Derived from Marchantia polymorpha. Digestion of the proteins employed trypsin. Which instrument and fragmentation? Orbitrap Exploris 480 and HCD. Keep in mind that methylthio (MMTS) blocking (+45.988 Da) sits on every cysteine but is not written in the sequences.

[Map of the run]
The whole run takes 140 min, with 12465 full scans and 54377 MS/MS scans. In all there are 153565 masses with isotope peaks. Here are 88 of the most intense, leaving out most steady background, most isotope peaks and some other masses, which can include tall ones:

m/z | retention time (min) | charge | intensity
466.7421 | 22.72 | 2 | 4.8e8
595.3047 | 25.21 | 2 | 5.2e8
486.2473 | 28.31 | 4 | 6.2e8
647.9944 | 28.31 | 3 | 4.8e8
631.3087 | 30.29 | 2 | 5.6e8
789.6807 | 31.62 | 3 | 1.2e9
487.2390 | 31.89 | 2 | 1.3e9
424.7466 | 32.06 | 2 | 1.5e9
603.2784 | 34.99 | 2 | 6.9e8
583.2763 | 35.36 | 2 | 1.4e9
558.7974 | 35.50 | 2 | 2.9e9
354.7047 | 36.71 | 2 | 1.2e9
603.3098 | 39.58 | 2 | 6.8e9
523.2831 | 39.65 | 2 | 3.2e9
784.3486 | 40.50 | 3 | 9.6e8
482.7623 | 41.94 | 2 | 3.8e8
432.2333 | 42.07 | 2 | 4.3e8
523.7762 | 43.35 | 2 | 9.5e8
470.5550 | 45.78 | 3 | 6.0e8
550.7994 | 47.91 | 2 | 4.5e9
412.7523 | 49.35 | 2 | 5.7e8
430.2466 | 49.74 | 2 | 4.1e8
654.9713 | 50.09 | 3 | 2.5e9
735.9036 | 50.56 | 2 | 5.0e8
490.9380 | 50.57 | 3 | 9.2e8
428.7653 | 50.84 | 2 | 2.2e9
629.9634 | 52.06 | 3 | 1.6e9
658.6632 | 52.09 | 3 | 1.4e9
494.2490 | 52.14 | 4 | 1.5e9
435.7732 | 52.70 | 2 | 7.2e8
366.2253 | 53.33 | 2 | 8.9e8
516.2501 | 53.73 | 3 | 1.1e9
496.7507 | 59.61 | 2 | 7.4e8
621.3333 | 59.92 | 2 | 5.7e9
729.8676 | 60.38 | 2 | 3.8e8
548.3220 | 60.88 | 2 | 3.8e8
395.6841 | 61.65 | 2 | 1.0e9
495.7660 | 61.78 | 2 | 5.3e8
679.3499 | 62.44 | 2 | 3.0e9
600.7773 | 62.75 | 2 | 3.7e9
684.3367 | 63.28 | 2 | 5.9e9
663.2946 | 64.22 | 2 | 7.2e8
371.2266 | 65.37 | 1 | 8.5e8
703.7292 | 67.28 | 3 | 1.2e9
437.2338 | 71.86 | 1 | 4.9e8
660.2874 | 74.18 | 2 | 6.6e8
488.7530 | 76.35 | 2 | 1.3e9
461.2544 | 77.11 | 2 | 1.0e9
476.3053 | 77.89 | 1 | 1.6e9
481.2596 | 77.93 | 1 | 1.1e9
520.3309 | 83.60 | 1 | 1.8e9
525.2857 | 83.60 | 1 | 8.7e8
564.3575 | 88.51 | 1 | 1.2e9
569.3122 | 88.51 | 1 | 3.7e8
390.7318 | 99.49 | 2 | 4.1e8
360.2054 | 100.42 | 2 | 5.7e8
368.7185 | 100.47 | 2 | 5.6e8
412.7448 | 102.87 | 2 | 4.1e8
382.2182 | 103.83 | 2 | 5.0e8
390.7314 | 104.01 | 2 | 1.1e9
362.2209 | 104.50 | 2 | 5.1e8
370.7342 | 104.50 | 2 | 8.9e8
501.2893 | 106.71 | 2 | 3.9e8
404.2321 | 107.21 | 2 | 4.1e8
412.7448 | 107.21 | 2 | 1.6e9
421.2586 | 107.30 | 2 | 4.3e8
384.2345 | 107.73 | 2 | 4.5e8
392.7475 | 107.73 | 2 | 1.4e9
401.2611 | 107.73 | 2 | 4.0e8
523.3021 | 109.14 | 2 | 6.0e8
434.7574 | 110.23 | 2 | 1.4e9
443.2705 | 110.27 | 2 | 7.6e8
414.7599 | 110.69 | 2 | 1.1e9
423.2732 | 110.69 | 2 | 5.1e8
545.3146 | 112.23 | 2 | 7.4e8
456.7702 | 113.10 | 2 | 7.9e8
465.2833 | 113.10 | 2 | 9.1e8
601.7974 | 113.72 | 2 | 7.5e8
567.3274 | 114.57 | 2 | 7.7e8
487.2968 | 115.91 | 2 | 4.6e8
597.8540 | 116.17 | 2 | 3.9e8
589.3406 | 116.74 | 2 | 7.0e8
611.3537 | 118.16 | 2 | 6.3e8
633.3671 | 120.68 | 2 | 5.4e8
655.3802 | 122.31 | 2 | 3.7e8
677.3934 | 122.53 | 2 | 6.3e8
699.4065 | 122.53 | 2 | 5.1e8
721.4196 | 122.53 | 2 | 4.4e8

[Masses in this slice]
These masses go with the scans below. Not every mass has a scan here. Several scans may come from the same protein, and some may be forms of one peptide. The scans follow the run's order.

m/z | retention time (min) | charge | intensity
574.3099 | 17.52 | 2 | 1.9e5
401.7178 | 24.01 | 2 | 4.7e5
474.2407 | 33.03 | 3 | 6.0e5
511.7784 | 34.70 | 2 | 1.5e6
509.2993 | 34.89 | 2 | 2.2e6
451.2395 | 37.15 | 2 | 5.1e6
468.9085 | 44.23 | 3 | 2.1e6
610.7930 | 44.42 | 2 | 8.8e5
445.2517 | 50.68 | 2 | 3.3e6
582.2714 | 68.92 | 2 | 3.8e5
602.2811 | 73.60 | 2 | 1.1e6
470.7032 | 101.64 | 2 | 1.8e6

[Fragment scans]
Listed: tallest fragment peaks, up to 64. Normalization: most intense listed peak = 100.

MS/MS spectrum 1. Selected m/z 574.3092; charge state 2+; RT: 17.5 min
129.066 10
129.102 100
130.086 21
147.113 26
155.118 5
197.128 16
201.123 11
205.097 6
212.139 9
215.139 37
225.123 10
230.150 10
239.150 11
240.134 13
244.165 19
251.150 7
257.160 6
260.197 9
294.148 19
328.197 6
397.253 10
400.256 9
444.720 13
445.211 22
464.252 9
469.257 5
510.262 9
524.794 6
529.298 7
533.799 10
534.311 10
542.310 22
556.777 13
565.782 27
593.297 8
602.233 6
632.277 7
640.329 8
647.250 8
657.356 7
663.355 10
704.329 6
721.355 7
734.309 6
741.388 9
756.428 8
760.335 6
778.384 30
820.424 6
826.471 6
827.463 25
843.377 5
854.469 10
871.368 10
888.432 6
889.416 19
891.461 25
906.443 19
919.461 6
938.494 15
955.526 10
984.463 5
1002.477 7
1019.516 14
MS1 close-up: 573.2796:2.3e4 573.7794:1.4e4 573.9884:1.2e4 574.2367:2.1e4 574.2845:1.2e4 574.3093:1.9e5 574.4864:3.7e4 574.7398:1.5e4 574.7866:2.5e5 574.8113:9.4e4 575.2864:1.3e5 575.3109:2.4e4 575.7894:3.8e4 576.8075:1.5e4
Peptide: KQAVQEGIM[Oxidation]K
Match confidence: confident, 99%
Alternative assignments: -
Source protein: TATA element modulatory factor 1 TATA binding domain-containing protein (MARPO_0013s0180, A0A2R6XIP2)
Annotation: 129.102 -> y1-H2O, 147.113 -> y1, 891.461 -> y8, 827.463 -> y8-CH4SO, 542.310 -> prec-CH4SO^2+, 130.086 -> y1-NH3, 294.148 -> y2, 1019.516 -> y9, 240.134 -> b2-NH3, 239.150 -> b2-H2O, 854.469 -> b8, 955.526 -> y9-CH4SO, 230.150 -> y2-CH4SO, 400.256 -> y4-CH4SO, 741.388 -> b7, 464.252 -> y4, 510.262 -> y9^2+, 593.297 -> y5, 756.428 -> y7-CH4SO, 657.356 -> y6-CH4SO, 721.355 -> y6, 529.298 -> y5-CH4SO, 820.424 -> y7, 704.329 -> y6-NH3, 328.197 -> b3, 257.160 -> b2
Probable second peptide in the scan: ELQDEHHLK [z=2] - 260.197 -> y2, 397.253 -> y3, 534.311 -> y4, 663.355 -> y5, 778.384 -> y6, 906.443 -> y7

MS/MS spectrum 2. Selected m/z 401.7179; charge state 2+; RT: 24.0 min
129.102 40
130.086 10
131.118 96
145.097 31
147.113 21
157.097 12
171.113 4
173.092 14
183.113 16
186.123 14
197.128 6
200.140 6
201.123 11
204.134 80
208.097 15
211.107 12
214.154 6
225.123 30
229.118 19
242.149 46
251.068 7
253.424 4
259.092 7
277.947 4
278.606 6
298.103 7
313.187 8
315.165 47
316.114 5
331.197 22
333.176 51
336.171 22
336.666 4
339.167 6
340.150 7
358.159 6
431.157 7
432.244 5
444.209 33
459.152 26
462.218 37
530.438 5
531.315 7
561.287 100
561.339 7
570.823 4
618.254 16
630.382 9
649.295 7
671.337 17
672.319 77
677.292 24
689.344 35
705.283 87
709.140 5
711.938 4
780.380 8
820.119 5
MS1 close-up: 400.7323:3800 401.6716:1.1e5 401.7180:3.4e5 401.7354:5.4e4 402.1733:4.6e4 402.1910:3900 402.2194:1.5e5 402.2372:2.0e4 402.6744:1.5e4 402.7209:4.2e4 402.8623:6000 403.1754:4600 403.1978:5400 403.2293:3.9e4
Peptide: LQVEEGK
Match confidence: confident, 98%
Alternative assignments: -
Source protein: TATA element modulatory factor 1 TATA binding domain-containing protein (MARPO_0013s0180, A0A2R6XIP2)
Annotation: 561.287 -> y5, 204.134 -> y2, 672.319 -> y6-NH3, 333.176 -> y3, 315.165 -> y3-H2O, 242.149 -> b2, 129.102 -> y1-H2O, 462.218 -> y4, 689.344 -> y6, 444.209 -> y4-H2O, 225.123 -> b2-NH3, 336.171 -> y6-H2O^2+, 147.113 -> y1, 229.118 -> internal-VE, 671.337 -> y6-H2O, 186.123 -> y2-H2O, 211.107 -> internal-VE-H2O, 201.123 -> internal-VE-CO, 130.086 -> y1-NH3, 298.103 -> internal-EEG-H2O, 340.150 -> internal-VEE-H2O, 259.092 -> internal-EE, 358.159 -> internal-VEE, 214.154 -> a2, 316.114 -> internal-EEG, 336.666 -> y6-NH3^2+

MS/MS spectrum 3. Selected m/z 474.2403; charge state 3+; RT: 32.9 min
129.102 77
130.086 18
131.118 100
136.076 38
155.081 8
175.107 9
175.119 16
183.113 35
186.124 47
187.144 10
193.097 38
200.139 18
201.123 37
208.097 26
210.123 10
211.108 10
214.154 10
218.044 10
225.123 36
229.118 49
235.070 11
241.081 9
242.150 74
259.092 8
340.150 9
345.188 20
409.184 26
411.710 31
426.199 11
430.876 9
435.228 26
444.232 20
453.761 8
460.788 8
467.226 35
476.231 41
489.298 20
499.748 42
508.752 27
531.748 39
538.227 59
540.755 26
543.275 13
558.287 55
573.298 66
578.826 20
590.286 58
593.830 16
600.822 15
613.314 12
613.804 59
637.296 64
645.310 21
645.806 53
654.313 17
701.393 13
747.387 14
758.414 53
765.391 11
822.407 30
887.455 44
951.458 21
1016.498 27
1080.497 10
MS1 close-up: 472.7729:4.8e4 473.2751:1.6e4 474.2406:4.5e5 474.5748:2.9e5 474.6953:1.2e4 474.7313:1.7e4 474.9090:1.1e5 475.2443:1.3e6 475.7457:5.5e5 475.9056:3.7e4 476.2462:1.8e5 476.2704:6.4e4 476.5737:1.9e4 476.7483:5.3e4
Compared with scan 2, this peptide measures about 618.28 Da heavier. Recurring here: scan 2's b2. Moved by the same mass: scan 2's y1 to 765.391 (y6 here), y2 to 822.407 (y7 here), y3 to 951.458 (y8 here), y4 to 1080.497 (y9 here).
Peptide: LQVEEGKVESM[Oxidation]R
Match confidence: confident, 99%
Alternative assignments: -
Source protein: TATA element modulatory factor 1 TATA binding domain-containing protein (MARPO_0013s0180, A0A2R6XIP2)
Annotation: 242.150 -> b2, 573.298 -> y5-CH4SO, 637.296 -> y5, 538.227 -> y4, 590.286 -> y10^2+, 558.287 -> y10-CH4SO^2+, 758.414 -> y7-CH4SO, 645.806 -> y11-NH3^2+, 887.455 -> y8-CH4SO, 476.231 -> y8^2+, 531.748 -> y9-H2O^2+, 225.123 -> b2-NH3, 467.226 -> y8-H2O^2+, 411.710 -> y7^2+, 822.407 -> y7, 508.752 -> y9-CH4SO^2+, 1016.498 -> y9-CH4SO, 409.184 -> y3, 540.755 -> y9^2+, 951.458 -> y8, 645.310 -> y11-H2O^2+, 444.232 -> y8-CH4SO^2+, 345.188 -> y3-CH4SO, 654.313 -> y11^2+, 175.119 -> y1, 747.387 -> y6-H2O, 701.393 -> y6-CH4SO, 765.391 -> y6, 1080.497 -> y9, 214.154 -> a2

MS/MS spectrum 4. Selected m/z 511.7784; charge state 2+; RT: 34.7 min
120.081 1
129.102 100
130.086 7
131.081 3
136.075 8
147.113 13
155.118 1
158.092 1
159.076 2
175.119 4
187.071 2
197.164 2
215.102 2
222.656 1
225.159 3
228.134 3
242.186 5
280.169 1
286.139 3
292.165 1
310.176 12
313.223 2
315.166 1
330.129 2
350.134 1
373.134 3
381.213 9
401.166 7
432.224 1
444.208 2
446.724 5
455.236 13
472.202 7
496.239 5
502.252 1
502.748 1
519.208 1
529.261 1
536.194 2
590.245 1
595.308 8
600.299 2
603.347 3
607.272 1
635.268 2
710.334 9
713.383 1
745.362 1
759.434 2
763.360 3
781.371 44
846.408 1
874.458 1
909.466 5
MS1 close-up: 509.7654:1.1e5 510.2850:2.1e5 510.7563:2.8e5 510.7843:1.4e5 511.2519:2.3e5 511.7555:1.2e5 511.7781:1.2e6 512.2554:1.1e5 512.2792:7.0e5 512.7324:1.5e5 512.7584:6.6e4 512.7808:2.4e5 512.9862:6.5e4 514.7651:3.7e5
Peptide: LKADVDAYK
Match confidence: confident, 99%
Alternative assignments: -
Source protein: TATA element modulatory factor 1 TATA binding domain-containing protein (MARPO_0013s0180, A0A2R6XIP2)
Annotation: 129.102 -> y1-H2O, 781.371 -> y7, 147.113 -> y1, 455.236 -> y8^2+, 310.176 -> y2, 381.213 -> y3, 710.334 -> y6, 595.308 -> y5, 136.075 -> Y immonium, 130.086 -> y1-NH3, 401.166 -> internal-ADVD, 909.466 -> y8, 496.239 -> y4, 446.724 -> y8-NH3^2+, 242.186 -> b2, 286.139 -> internal-ADV, 225.159 -> b2-NH3, 763.360 -> y7-H2O, 159.076 -> internal-AD-CO, 313.223 -> b3, 215.102 -> internal-DV, 187.071 -> internal-AD, 330.129 -> internal-DVD, 292.165 -> y2-H2O, 713.383 -> b7, 315.166 -> internal-KAD, 350.134 -> internal-DAY

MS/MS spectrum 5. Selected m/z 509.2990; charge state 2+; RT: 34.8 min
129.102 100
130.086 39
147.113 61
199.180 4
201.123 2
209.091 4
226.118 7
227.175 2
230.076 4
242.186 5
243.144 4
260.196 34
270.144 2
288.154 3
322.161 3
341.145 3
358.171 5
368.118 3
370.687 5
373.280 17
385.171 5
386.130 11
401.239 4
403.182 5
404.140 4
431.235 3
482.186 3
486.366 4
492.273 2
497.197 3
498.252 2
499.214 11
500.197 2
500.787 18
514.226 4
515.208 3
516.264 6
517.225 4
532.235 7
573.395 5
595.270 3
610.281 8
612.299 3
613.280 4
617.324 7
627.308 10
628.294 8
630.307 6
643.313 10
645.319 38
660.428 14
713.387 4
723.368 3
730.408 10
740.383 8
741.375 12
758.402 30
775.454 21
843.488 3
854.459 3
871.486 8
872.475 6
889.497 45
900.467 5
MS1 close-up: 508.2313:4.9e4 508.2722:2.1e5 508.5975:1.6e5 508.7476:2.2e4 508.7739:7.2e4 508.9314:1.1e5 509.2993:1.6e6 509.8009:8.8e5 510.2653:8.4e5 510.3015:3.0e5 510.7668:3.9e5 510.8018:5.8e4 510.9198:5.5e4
Peptide: KNDSSILLK
Match confidence: confident, 99%
Alternative assignments: -
Source protein: TATA element modulatory factor 1 TATA binding domain-containing protein (MARPO_0013s0180, A0A2R6XIP2)
Annotation: 129.102 -> y1-H2O, 147.113 -> y1, 889.497 -> y8, 130.086 -> y1-NH3, 645.319 -> b6, 260.196 -> y2, 758.402 -> b7, 775.454 -> y7, 500.787 -> prec-NH3^2+, 373.280 -> y3, 660.428 -> y6, 741.375 -> b7-NH3, 627.308 -> b6-H2O, 730.408 -> a7, 628.294 -> b6-NH3, 871.486 -> b8, 226.118 -> b2-NH3, 617.324 -> a6, 532.235 -> b5, 872.475 -> y8-NH3, 403.182 -> internal-DSSI, 242.186 -> y2-H2O, 358.171 -> b3, 573.395 -> y5, 404.140 -> internal-NDSS, 230.076 -> internal-ND, 401.239 -> internal-SSIL, 486.366 -> y4, 514.226 -> b5-H2O, 199.180 -> internal-IL-CO, 243.144 -> b2, 341.145 -> b3-NH3, 515.208 -> b5-NH3, 843.488 -> a8, 288.154 -> internal-SSI, 854.459 -> b8-NH3, 201.123 -> internal-SI, 227.175 -> internal-IL, 270.144 -> internal-SSI-H2O

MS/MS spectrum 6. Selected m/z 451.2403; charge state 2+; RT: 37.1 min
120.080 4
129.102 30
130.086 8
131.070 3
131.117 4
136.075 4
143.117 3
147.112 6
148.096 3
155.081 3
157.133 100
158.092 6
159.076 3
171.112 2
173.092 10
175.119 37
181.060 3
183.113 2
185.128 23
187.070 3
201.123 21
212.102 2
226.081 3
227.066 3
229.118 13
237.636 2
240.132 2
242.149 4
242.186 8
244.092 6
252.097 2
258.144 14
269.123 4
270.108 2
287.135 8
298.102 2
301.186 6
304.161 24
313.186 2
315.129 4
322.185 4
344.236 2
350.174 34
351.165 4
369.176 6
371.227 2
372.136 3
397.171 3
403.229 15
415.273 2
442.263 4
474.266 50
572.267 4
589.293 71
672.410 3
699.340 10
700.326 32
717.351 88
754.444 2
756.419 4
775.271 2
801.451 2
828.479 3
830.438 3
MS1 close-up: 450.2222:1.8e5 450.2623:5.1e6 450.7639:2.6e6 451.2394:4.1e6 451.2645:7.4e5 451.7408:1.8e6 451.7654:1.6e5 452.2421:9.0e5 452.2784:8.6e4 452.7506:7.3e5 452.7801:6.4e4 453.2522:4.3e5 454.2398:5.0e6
Peptide: ALQDAVER
Match confidence: confident, 99%
Alternative assignments: -
Source protein: TATA element modulatory factor 1 TATA binding domain-containing protein (MARPO_0013s0180, A0A2R6XIP2)
Annotation: 157.133 -> a2, 717.351 -> y6, 589.293 -> y5, 474.266 -> y4, 175.119 -> y1, 350.174 -> y6-H2O^2+, 700.326 -> y6-NH3, 304.161 -> y2, 185.128 -> b2, 201.123 -> internal-VE-CO, 403.229 -> y3, 229.118 -> internal-VE, 699.340 -> y6-H2O, 287.135 -> y2-NH3, 244.092 -> internal-QD, 158.092 -> y1-NH3, 242.149 -> internal-LQ, 315.129 -> internal-QDA, 572.267 -> y5-NH3, 143.117 -> internal-AV-CO, 830.438 -> y7, 159.076 -> internal-DA-CO, 187.070 -> internal-DA, 237.636 -> y4^2+, 171.112 -> internal-AV, 313.186 -> b3

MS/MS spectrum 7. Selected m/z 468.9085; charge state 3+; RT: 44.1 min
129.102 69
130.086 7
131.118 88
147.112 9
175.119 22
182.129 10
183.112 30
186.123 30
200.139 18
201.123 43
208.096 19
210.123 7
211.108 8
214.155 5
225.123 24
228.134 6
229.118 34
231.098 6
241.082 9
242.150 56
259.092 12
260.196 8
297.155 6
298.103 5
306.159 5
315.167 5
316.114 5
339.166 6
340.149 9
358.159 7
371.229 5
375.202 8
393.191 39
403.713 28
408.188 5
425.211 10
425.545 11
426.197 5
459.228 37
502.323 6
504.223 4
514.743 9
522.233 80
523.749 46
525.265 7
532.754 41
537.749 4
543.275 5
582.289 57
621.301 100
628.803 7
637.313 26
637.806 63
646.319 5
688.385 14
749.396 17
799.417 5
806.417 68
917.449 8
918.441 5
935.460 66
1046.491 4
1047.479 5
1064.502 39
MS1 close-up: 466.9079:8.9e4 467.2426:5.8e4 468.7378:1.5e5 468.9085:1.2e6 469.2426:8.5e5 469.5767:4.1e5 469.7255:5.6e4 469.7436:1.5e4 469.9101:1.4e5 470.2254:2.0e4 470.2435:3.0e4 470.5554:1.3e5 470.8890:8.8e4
Relative to scan 3, this peptide measures about 16.00 Da lighter. The peaks in common include that scan's b2 and y1. Shifted by that mass: that scan's y3 to 393.191, y4 to 522.233, y5 to 621.301, y6 to 749.396, y7 to 806.417.
Peptide: LQVEEGKVESMR
Match confidence: confident, 99%
Alternative assignments: -
Source protein: TATA element modulatory factor 1 TATA binding domain-containing protein (MARPO_0013s0180, A0A2R6XIP2)
Annotation: 621.301 -> y5, 522.233 -> y4, 806.417 -> y7, 935.460 -> y8, 637.806 -> y11-NH3^2+, 582.289 -> y10^2+, 242.150 -> b2, 523.749 -> y9-H2O^2+, 201.123 -> internal-VE-CO, 532.754 -> y9^2+, 1064.502 -> y9, 393.191 -> y3, 459.228 -> y8-H2O^2+, 229.118 -> internal-VE, 186.123 -> internal-GK, 403.713 -> y7^2+, 637.313 -> y11-H2O^2+, 225.123 -> b2-NH3, 175.119 -> y1, 200.139 -> internal-QV-CO, 749.396 -> y6, 259.092 -> internal-EE, 340.149 -> internal-VEE-H2O, 241.082 -> internal-EE-H2O, 211.108 -> internal-VE-H2O, 917.449 -> y8-H2O, 375.202 -> y6^2+, 358.159 -> internal-VEE, 228.134 -> internal-QV, 297.155 -> internal-EGK-H2O, 231.098 -> internal-EE-CO, 646.319 -> y11^2+, 918.441 -> y8-NH3, 315.167 -> internal-EGK, 214.155 -> a2, 306.159 -> y2, 316.114 -> internal-EEG, 1047.479 -> y9-NH3, 298.103 -> internal-EEG-H2O, 504.223 -> y4-H2O, 1046.491 -> y9-H2O

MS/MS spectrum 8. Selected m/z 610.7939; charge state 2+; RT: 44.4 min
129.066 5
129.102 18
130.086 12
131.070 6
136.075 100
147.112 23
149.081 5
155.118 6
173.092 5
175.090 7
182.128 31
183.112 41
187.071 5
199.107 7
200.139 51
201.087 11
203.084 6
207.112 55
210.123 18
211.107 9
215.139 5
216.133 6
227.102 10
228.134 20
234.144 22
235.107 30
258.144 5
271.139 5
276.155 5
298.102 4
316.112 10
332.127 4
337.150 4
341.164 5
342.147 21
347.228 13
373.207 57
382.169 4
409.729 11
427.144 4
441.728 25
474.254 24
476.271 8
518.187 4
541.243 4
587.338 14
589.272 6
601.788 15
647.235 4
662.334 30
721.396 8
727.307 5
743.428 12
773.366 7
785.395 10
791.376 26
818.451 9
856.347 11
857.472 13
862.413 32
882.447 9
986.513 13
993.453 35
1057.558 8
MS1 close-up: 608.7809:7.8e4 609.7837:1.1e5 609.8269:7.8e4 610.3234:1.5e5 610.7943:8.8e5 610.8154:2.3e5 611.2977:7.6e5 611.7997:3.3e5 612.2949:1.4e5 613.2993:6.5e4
Peptide: QVMAEGEELSK
Match confidence: confident, 99%
Alternative assignments: -
Source protein: TATA element modulatory factor 1 TATA binding domain-containing protein (MARPO_0013s0180, A0A2R6XIP2)
Annotation: 200.139 -> a2, 993.453 -> y9, 862.413 -> y8, 662.334 -> y6, 791.376 -> y7, 147.112 -> y1, 234.144 -> y2, 342.147 -> b3-NH3, 228.134 -> b2, 210.123 -> b2-H2O, 129.102 -> y1-H2O, 601.788 -> prec-H2O^2+, 347.228 -> y3, 130.086 -> y1-NH3, 856.347 -> b8-H2O, 316.112 -> internal-EGE, 211.107 -> b2-NH3, 476.271 -> y4, 773.366 -> y7-H2O, 216.133 -> y2-H2O, 341.164 -> b3-H2O, 727.307 -> b7-H2O, 541.243 -> b5-H2O, 332.127 -> internal-MAE, 298.102 -> internal-EGE-H2O
Probable second peptide in the scan: YAENGVITPEK [z=2] - 235.107 -> b2, 276.155 -> y2, 373.207 -> y3, 474.254 -> y4, 587.338 -> y5, 743.428 -> y7, 857.472 -> y8, 986.513 -> y9

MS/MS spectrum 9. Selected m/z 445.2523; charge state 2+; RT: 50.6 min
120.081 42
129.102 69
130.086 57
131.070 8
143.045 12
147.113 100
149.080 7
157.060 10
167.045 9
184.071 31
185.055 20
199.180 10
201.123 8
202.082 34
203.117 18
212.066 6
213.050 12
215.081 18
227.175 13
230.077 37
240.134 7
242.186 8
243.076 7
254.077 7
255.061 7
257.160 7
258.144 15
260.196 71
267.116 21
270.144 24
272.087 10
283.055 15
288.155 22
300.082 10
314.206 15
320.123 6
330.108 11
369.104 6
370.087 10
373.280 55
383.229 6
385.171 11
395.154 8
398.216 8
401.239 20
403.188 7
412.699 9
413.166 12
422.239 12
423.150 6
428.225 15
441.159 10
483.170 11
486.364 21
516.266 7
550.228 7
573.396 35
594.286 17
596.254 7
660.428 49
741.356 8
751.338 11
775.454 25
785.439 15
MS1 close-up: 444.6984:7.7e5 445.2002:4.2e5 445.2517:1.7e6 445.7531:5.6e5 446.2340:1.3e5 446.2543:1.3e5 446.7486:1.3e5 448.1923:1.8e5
Relative to scan 5, this peptide measures about 128.09 Da lighter. Recurring here: scan 5's y1, y2, y3, y4, y5, y6 and y7. Shifted by that mass: scan 5's b3 to 230.077 (b2 here).
Peptide: NDSSILLK
Match confidence: confident, 99%
Alternative assignments: -
Source protein: TATA element modulatory factor 1 TATA binding domain-containing protein (MARPO_0013s0180, A0A2R6XIP2)
Annotation: 147.113 -> y1, 260.196 -> y2, 129.102 -> y1-H2O, 130.086 -> y1-NH3, 373.280 -> y3, 660.428 -> y6, 230.077 -> b2, 573.396 -> y5, 202.082 -> a2, 775.454 -> y7, 270.144 -> internal-SSI-H2O, 288.155 -> internal-SSI, 486.364 -> y4, 401.239 -> internal-SSIL, 314.206 -> internal-SIL, 227.175 -> internal-IL, 213.050 -> b2-NH3, 300.082 -> b3-NH3, 199.180 -> internal-IL-CO, 201.123 -> internal-SI, 242.186 -> y2-H2O, 212.066 -> b2-H2O

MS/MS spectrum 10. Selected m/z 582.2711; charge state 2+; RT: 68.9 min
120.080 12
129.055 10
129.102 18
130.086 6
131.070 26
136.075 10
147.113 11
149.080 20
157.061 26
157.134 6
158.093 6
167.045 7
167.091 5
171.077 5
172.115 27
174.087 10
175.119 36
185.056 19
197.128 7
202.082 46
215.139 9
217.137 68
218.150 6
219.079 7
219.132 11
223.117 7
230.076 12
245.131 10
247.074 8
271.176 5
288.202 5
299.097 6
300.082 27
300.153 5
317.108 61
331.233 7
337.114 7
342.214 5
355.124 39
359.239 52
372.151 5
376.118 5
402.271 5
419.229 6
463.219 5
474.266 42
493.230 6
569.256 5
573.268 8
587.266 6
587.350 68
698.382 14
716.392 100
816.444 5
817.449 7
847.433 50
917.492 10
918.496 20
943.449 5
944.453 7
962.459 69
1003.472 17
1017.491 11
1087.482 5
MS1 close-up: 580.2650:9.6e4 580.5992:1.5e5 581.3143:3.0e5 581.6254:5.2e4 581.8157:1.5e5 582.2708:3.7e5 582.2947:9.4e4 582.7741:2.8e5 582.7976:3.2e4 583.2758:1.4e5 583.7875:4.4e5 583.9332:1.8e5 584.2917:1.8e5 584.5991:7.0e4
Peptide: SNDMELDALR
Match confidence: confident, 99%
Alternative assignments: -
Source protein: TATA element modulatory factor 1 TATA binding domain-containing protein (MARPO_0013s0180, A0A2R6XIP2)
Annotation: 716.392 -> y6, 962.459 -> y8, 587.350 -> y5, 317.108 -> b3, 359.239 -> y3, 847.433 -> y7, 202.082 -> b2, 474.266 -> y4, 175.119 -> y1, 300.082 -> b3-NH3, 185.056 -> b2-NH3, 698.382 -> y6-H2O, 230.076 -> internal-ND, 174.087 -> a2, 573.268 -> prec-H2O^2+, 247.074 -> internal-DM, 219.079 -> internal-DM-CO, 944.453 -> y8-H2O, 158.093 -> y1-NH3, 299.097 -> b3-H2O, 300.153 -> internal-LDA, 376.118 -> internal-DME, 271.176 -> y2-NH3, 342.214 -> y3-NH3, 288.202 -> y2

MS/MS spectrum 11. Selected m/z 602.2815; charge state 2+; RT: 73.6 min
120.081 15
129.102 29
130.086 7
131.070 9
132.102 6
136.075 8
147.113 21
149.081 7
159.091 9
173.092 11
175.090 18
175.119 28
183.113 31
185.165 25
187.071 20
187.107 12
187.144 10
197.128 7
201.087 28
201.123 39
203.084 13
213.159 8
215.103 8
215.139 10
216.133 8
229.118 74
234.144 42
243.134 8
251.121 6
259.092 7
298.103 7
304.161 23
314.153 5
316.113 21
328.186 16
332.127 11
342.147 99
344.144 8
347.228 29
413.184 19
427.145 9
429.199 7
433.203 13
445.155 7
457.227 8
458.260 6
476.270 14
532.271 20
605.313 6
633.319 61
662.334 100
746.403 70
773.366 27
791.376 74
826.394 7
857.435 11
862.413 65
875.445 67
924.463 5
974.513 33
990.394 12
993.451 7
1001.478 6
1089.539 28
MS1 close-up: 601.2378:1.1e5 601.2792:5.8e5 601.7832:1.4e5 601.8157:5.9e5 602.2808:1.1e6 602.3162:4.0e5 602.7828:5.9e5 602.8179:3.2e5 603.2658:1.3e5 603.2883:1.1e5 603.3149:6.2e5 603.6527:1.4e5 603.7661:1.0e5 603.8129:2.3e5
Against scan 8, the neutral mass is about 17.02 Da lighter. The peaks in common include that scan's y1, y2, y3, y4, y6, y7, y8 and y9.
Peptide: [Gln->pyro-Glu]-QVMAEGEELSK
Match confidence: confident, 99%
Alternative assignments: -
Source protein: TATA element modulatory factor 1 TATA binding domain-containing protein (MARPO_0013s0180, A0A2R6XIP2)
Annotation: 662.334 -> y6, 342.147 -> b3, 791.376 -> y7, 862.413 -> y8, 234.144 -> y2, 183.113 -> a2, 347.228 -> y3, 129.102 -> y1-H2O, 773.366 -> y7-H2O, 316.113 -> internal-EGE, 147.113 -> y1, 413.184 -> b4, 476.270 -> y4, 332.127 -> internal-MAE, 216.133 -> y2-H2O, 130.086 -> y1-NH3, 429.199 -> internal-GEEL, 445.155 -> internal-EGEE, 993.451 -> y9, 298.103 -> internal-EGE-H2O, 605.313 -> y5, 458.260 -> y4-H2O, 314.153 -> a3
Probable second peptide in the scan: LDVELTVEER [z=2] - 175.119 -> y1, 229.118 -> b2, 304.161 -> y2, 328.186 -> b3, 433.203 -> y3, 457.227 -> b4, 532.271 -> y4, 633.319 -> y5, 746.403 -> y6, 875.445 -> y7, 974.513 -> y8, 1089.539 -> y9

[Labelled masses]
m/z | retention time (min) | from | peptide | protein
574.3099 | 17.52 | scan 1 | KQAVQEGIM[Oxidation]K | TATA element modulatory factor 1 TATA binding domain-containing protein (A0A2R6XIP2)
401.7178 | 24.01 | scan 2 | LQVEEGK | TATA element modulatory factor 1 TATA binding domain-containing protein (A0A2R6XIP2)
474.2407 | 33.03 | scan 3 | LQVEEGKVESM[Oxidation]R | TATA element modulatory factor 1 TATA binding domain-containing protein (A0A2R6XIP2)
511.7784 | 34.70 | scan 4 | LKADVDAYK | TATA element modulatory factor 1 TATA binding domain-containing protein (A0A2R6XIP2)
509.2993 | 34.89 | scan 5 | KNDSSILLK | TATA element modulatory factor 1 TATA binding domain-containing protein (A0A2R6XIP2)
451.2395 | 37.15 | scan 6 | ALQDAVER | TATA element modulatory factor 1 TATA binding domain-containing protein (A0A2R6XIP2)
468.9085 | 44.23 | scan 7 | LQVEEGKVESMR | TATA element modulatory factor 1 TATA binding domain-containing protein (A0A2R6XIP2)
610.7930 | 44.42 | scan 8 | QVMAEGEELSK | TATA element modulatory factor 1 TATA binding domain-containing protein (A0A2R6XIP2)
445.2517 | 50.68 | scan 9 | NDSSILLK | TATA element modulatory factor 1 TATA binding domain-containing protein (A0A2R6XIP2)
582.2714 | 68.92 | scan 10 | SNDMELDALR | TATA element modulatory factor 1 TATA binding domain-containing protein (A0A2R6XIP2)
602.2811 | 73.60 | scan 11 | [Gln->pyro-Glu]-QVMAEGEELSK | TATA element modulatory factor 1 TATA binding domain-containing protein (A0A2R6XIP2)
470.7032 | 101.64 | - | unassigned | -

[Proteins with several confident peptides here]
- Scans 1, 2, 3, 4, 5, 6, 7, 8, 9, 10 and 11: 9 peptides of TATA element modulatory factor 1 TATA binding domain-containing protein (MARPO_0013s0180, A0A2R6XIP2). These scans cover residues 352-360, 363-372, 403-411, 419-439, 459-470 and 479-486 of its 954 residues.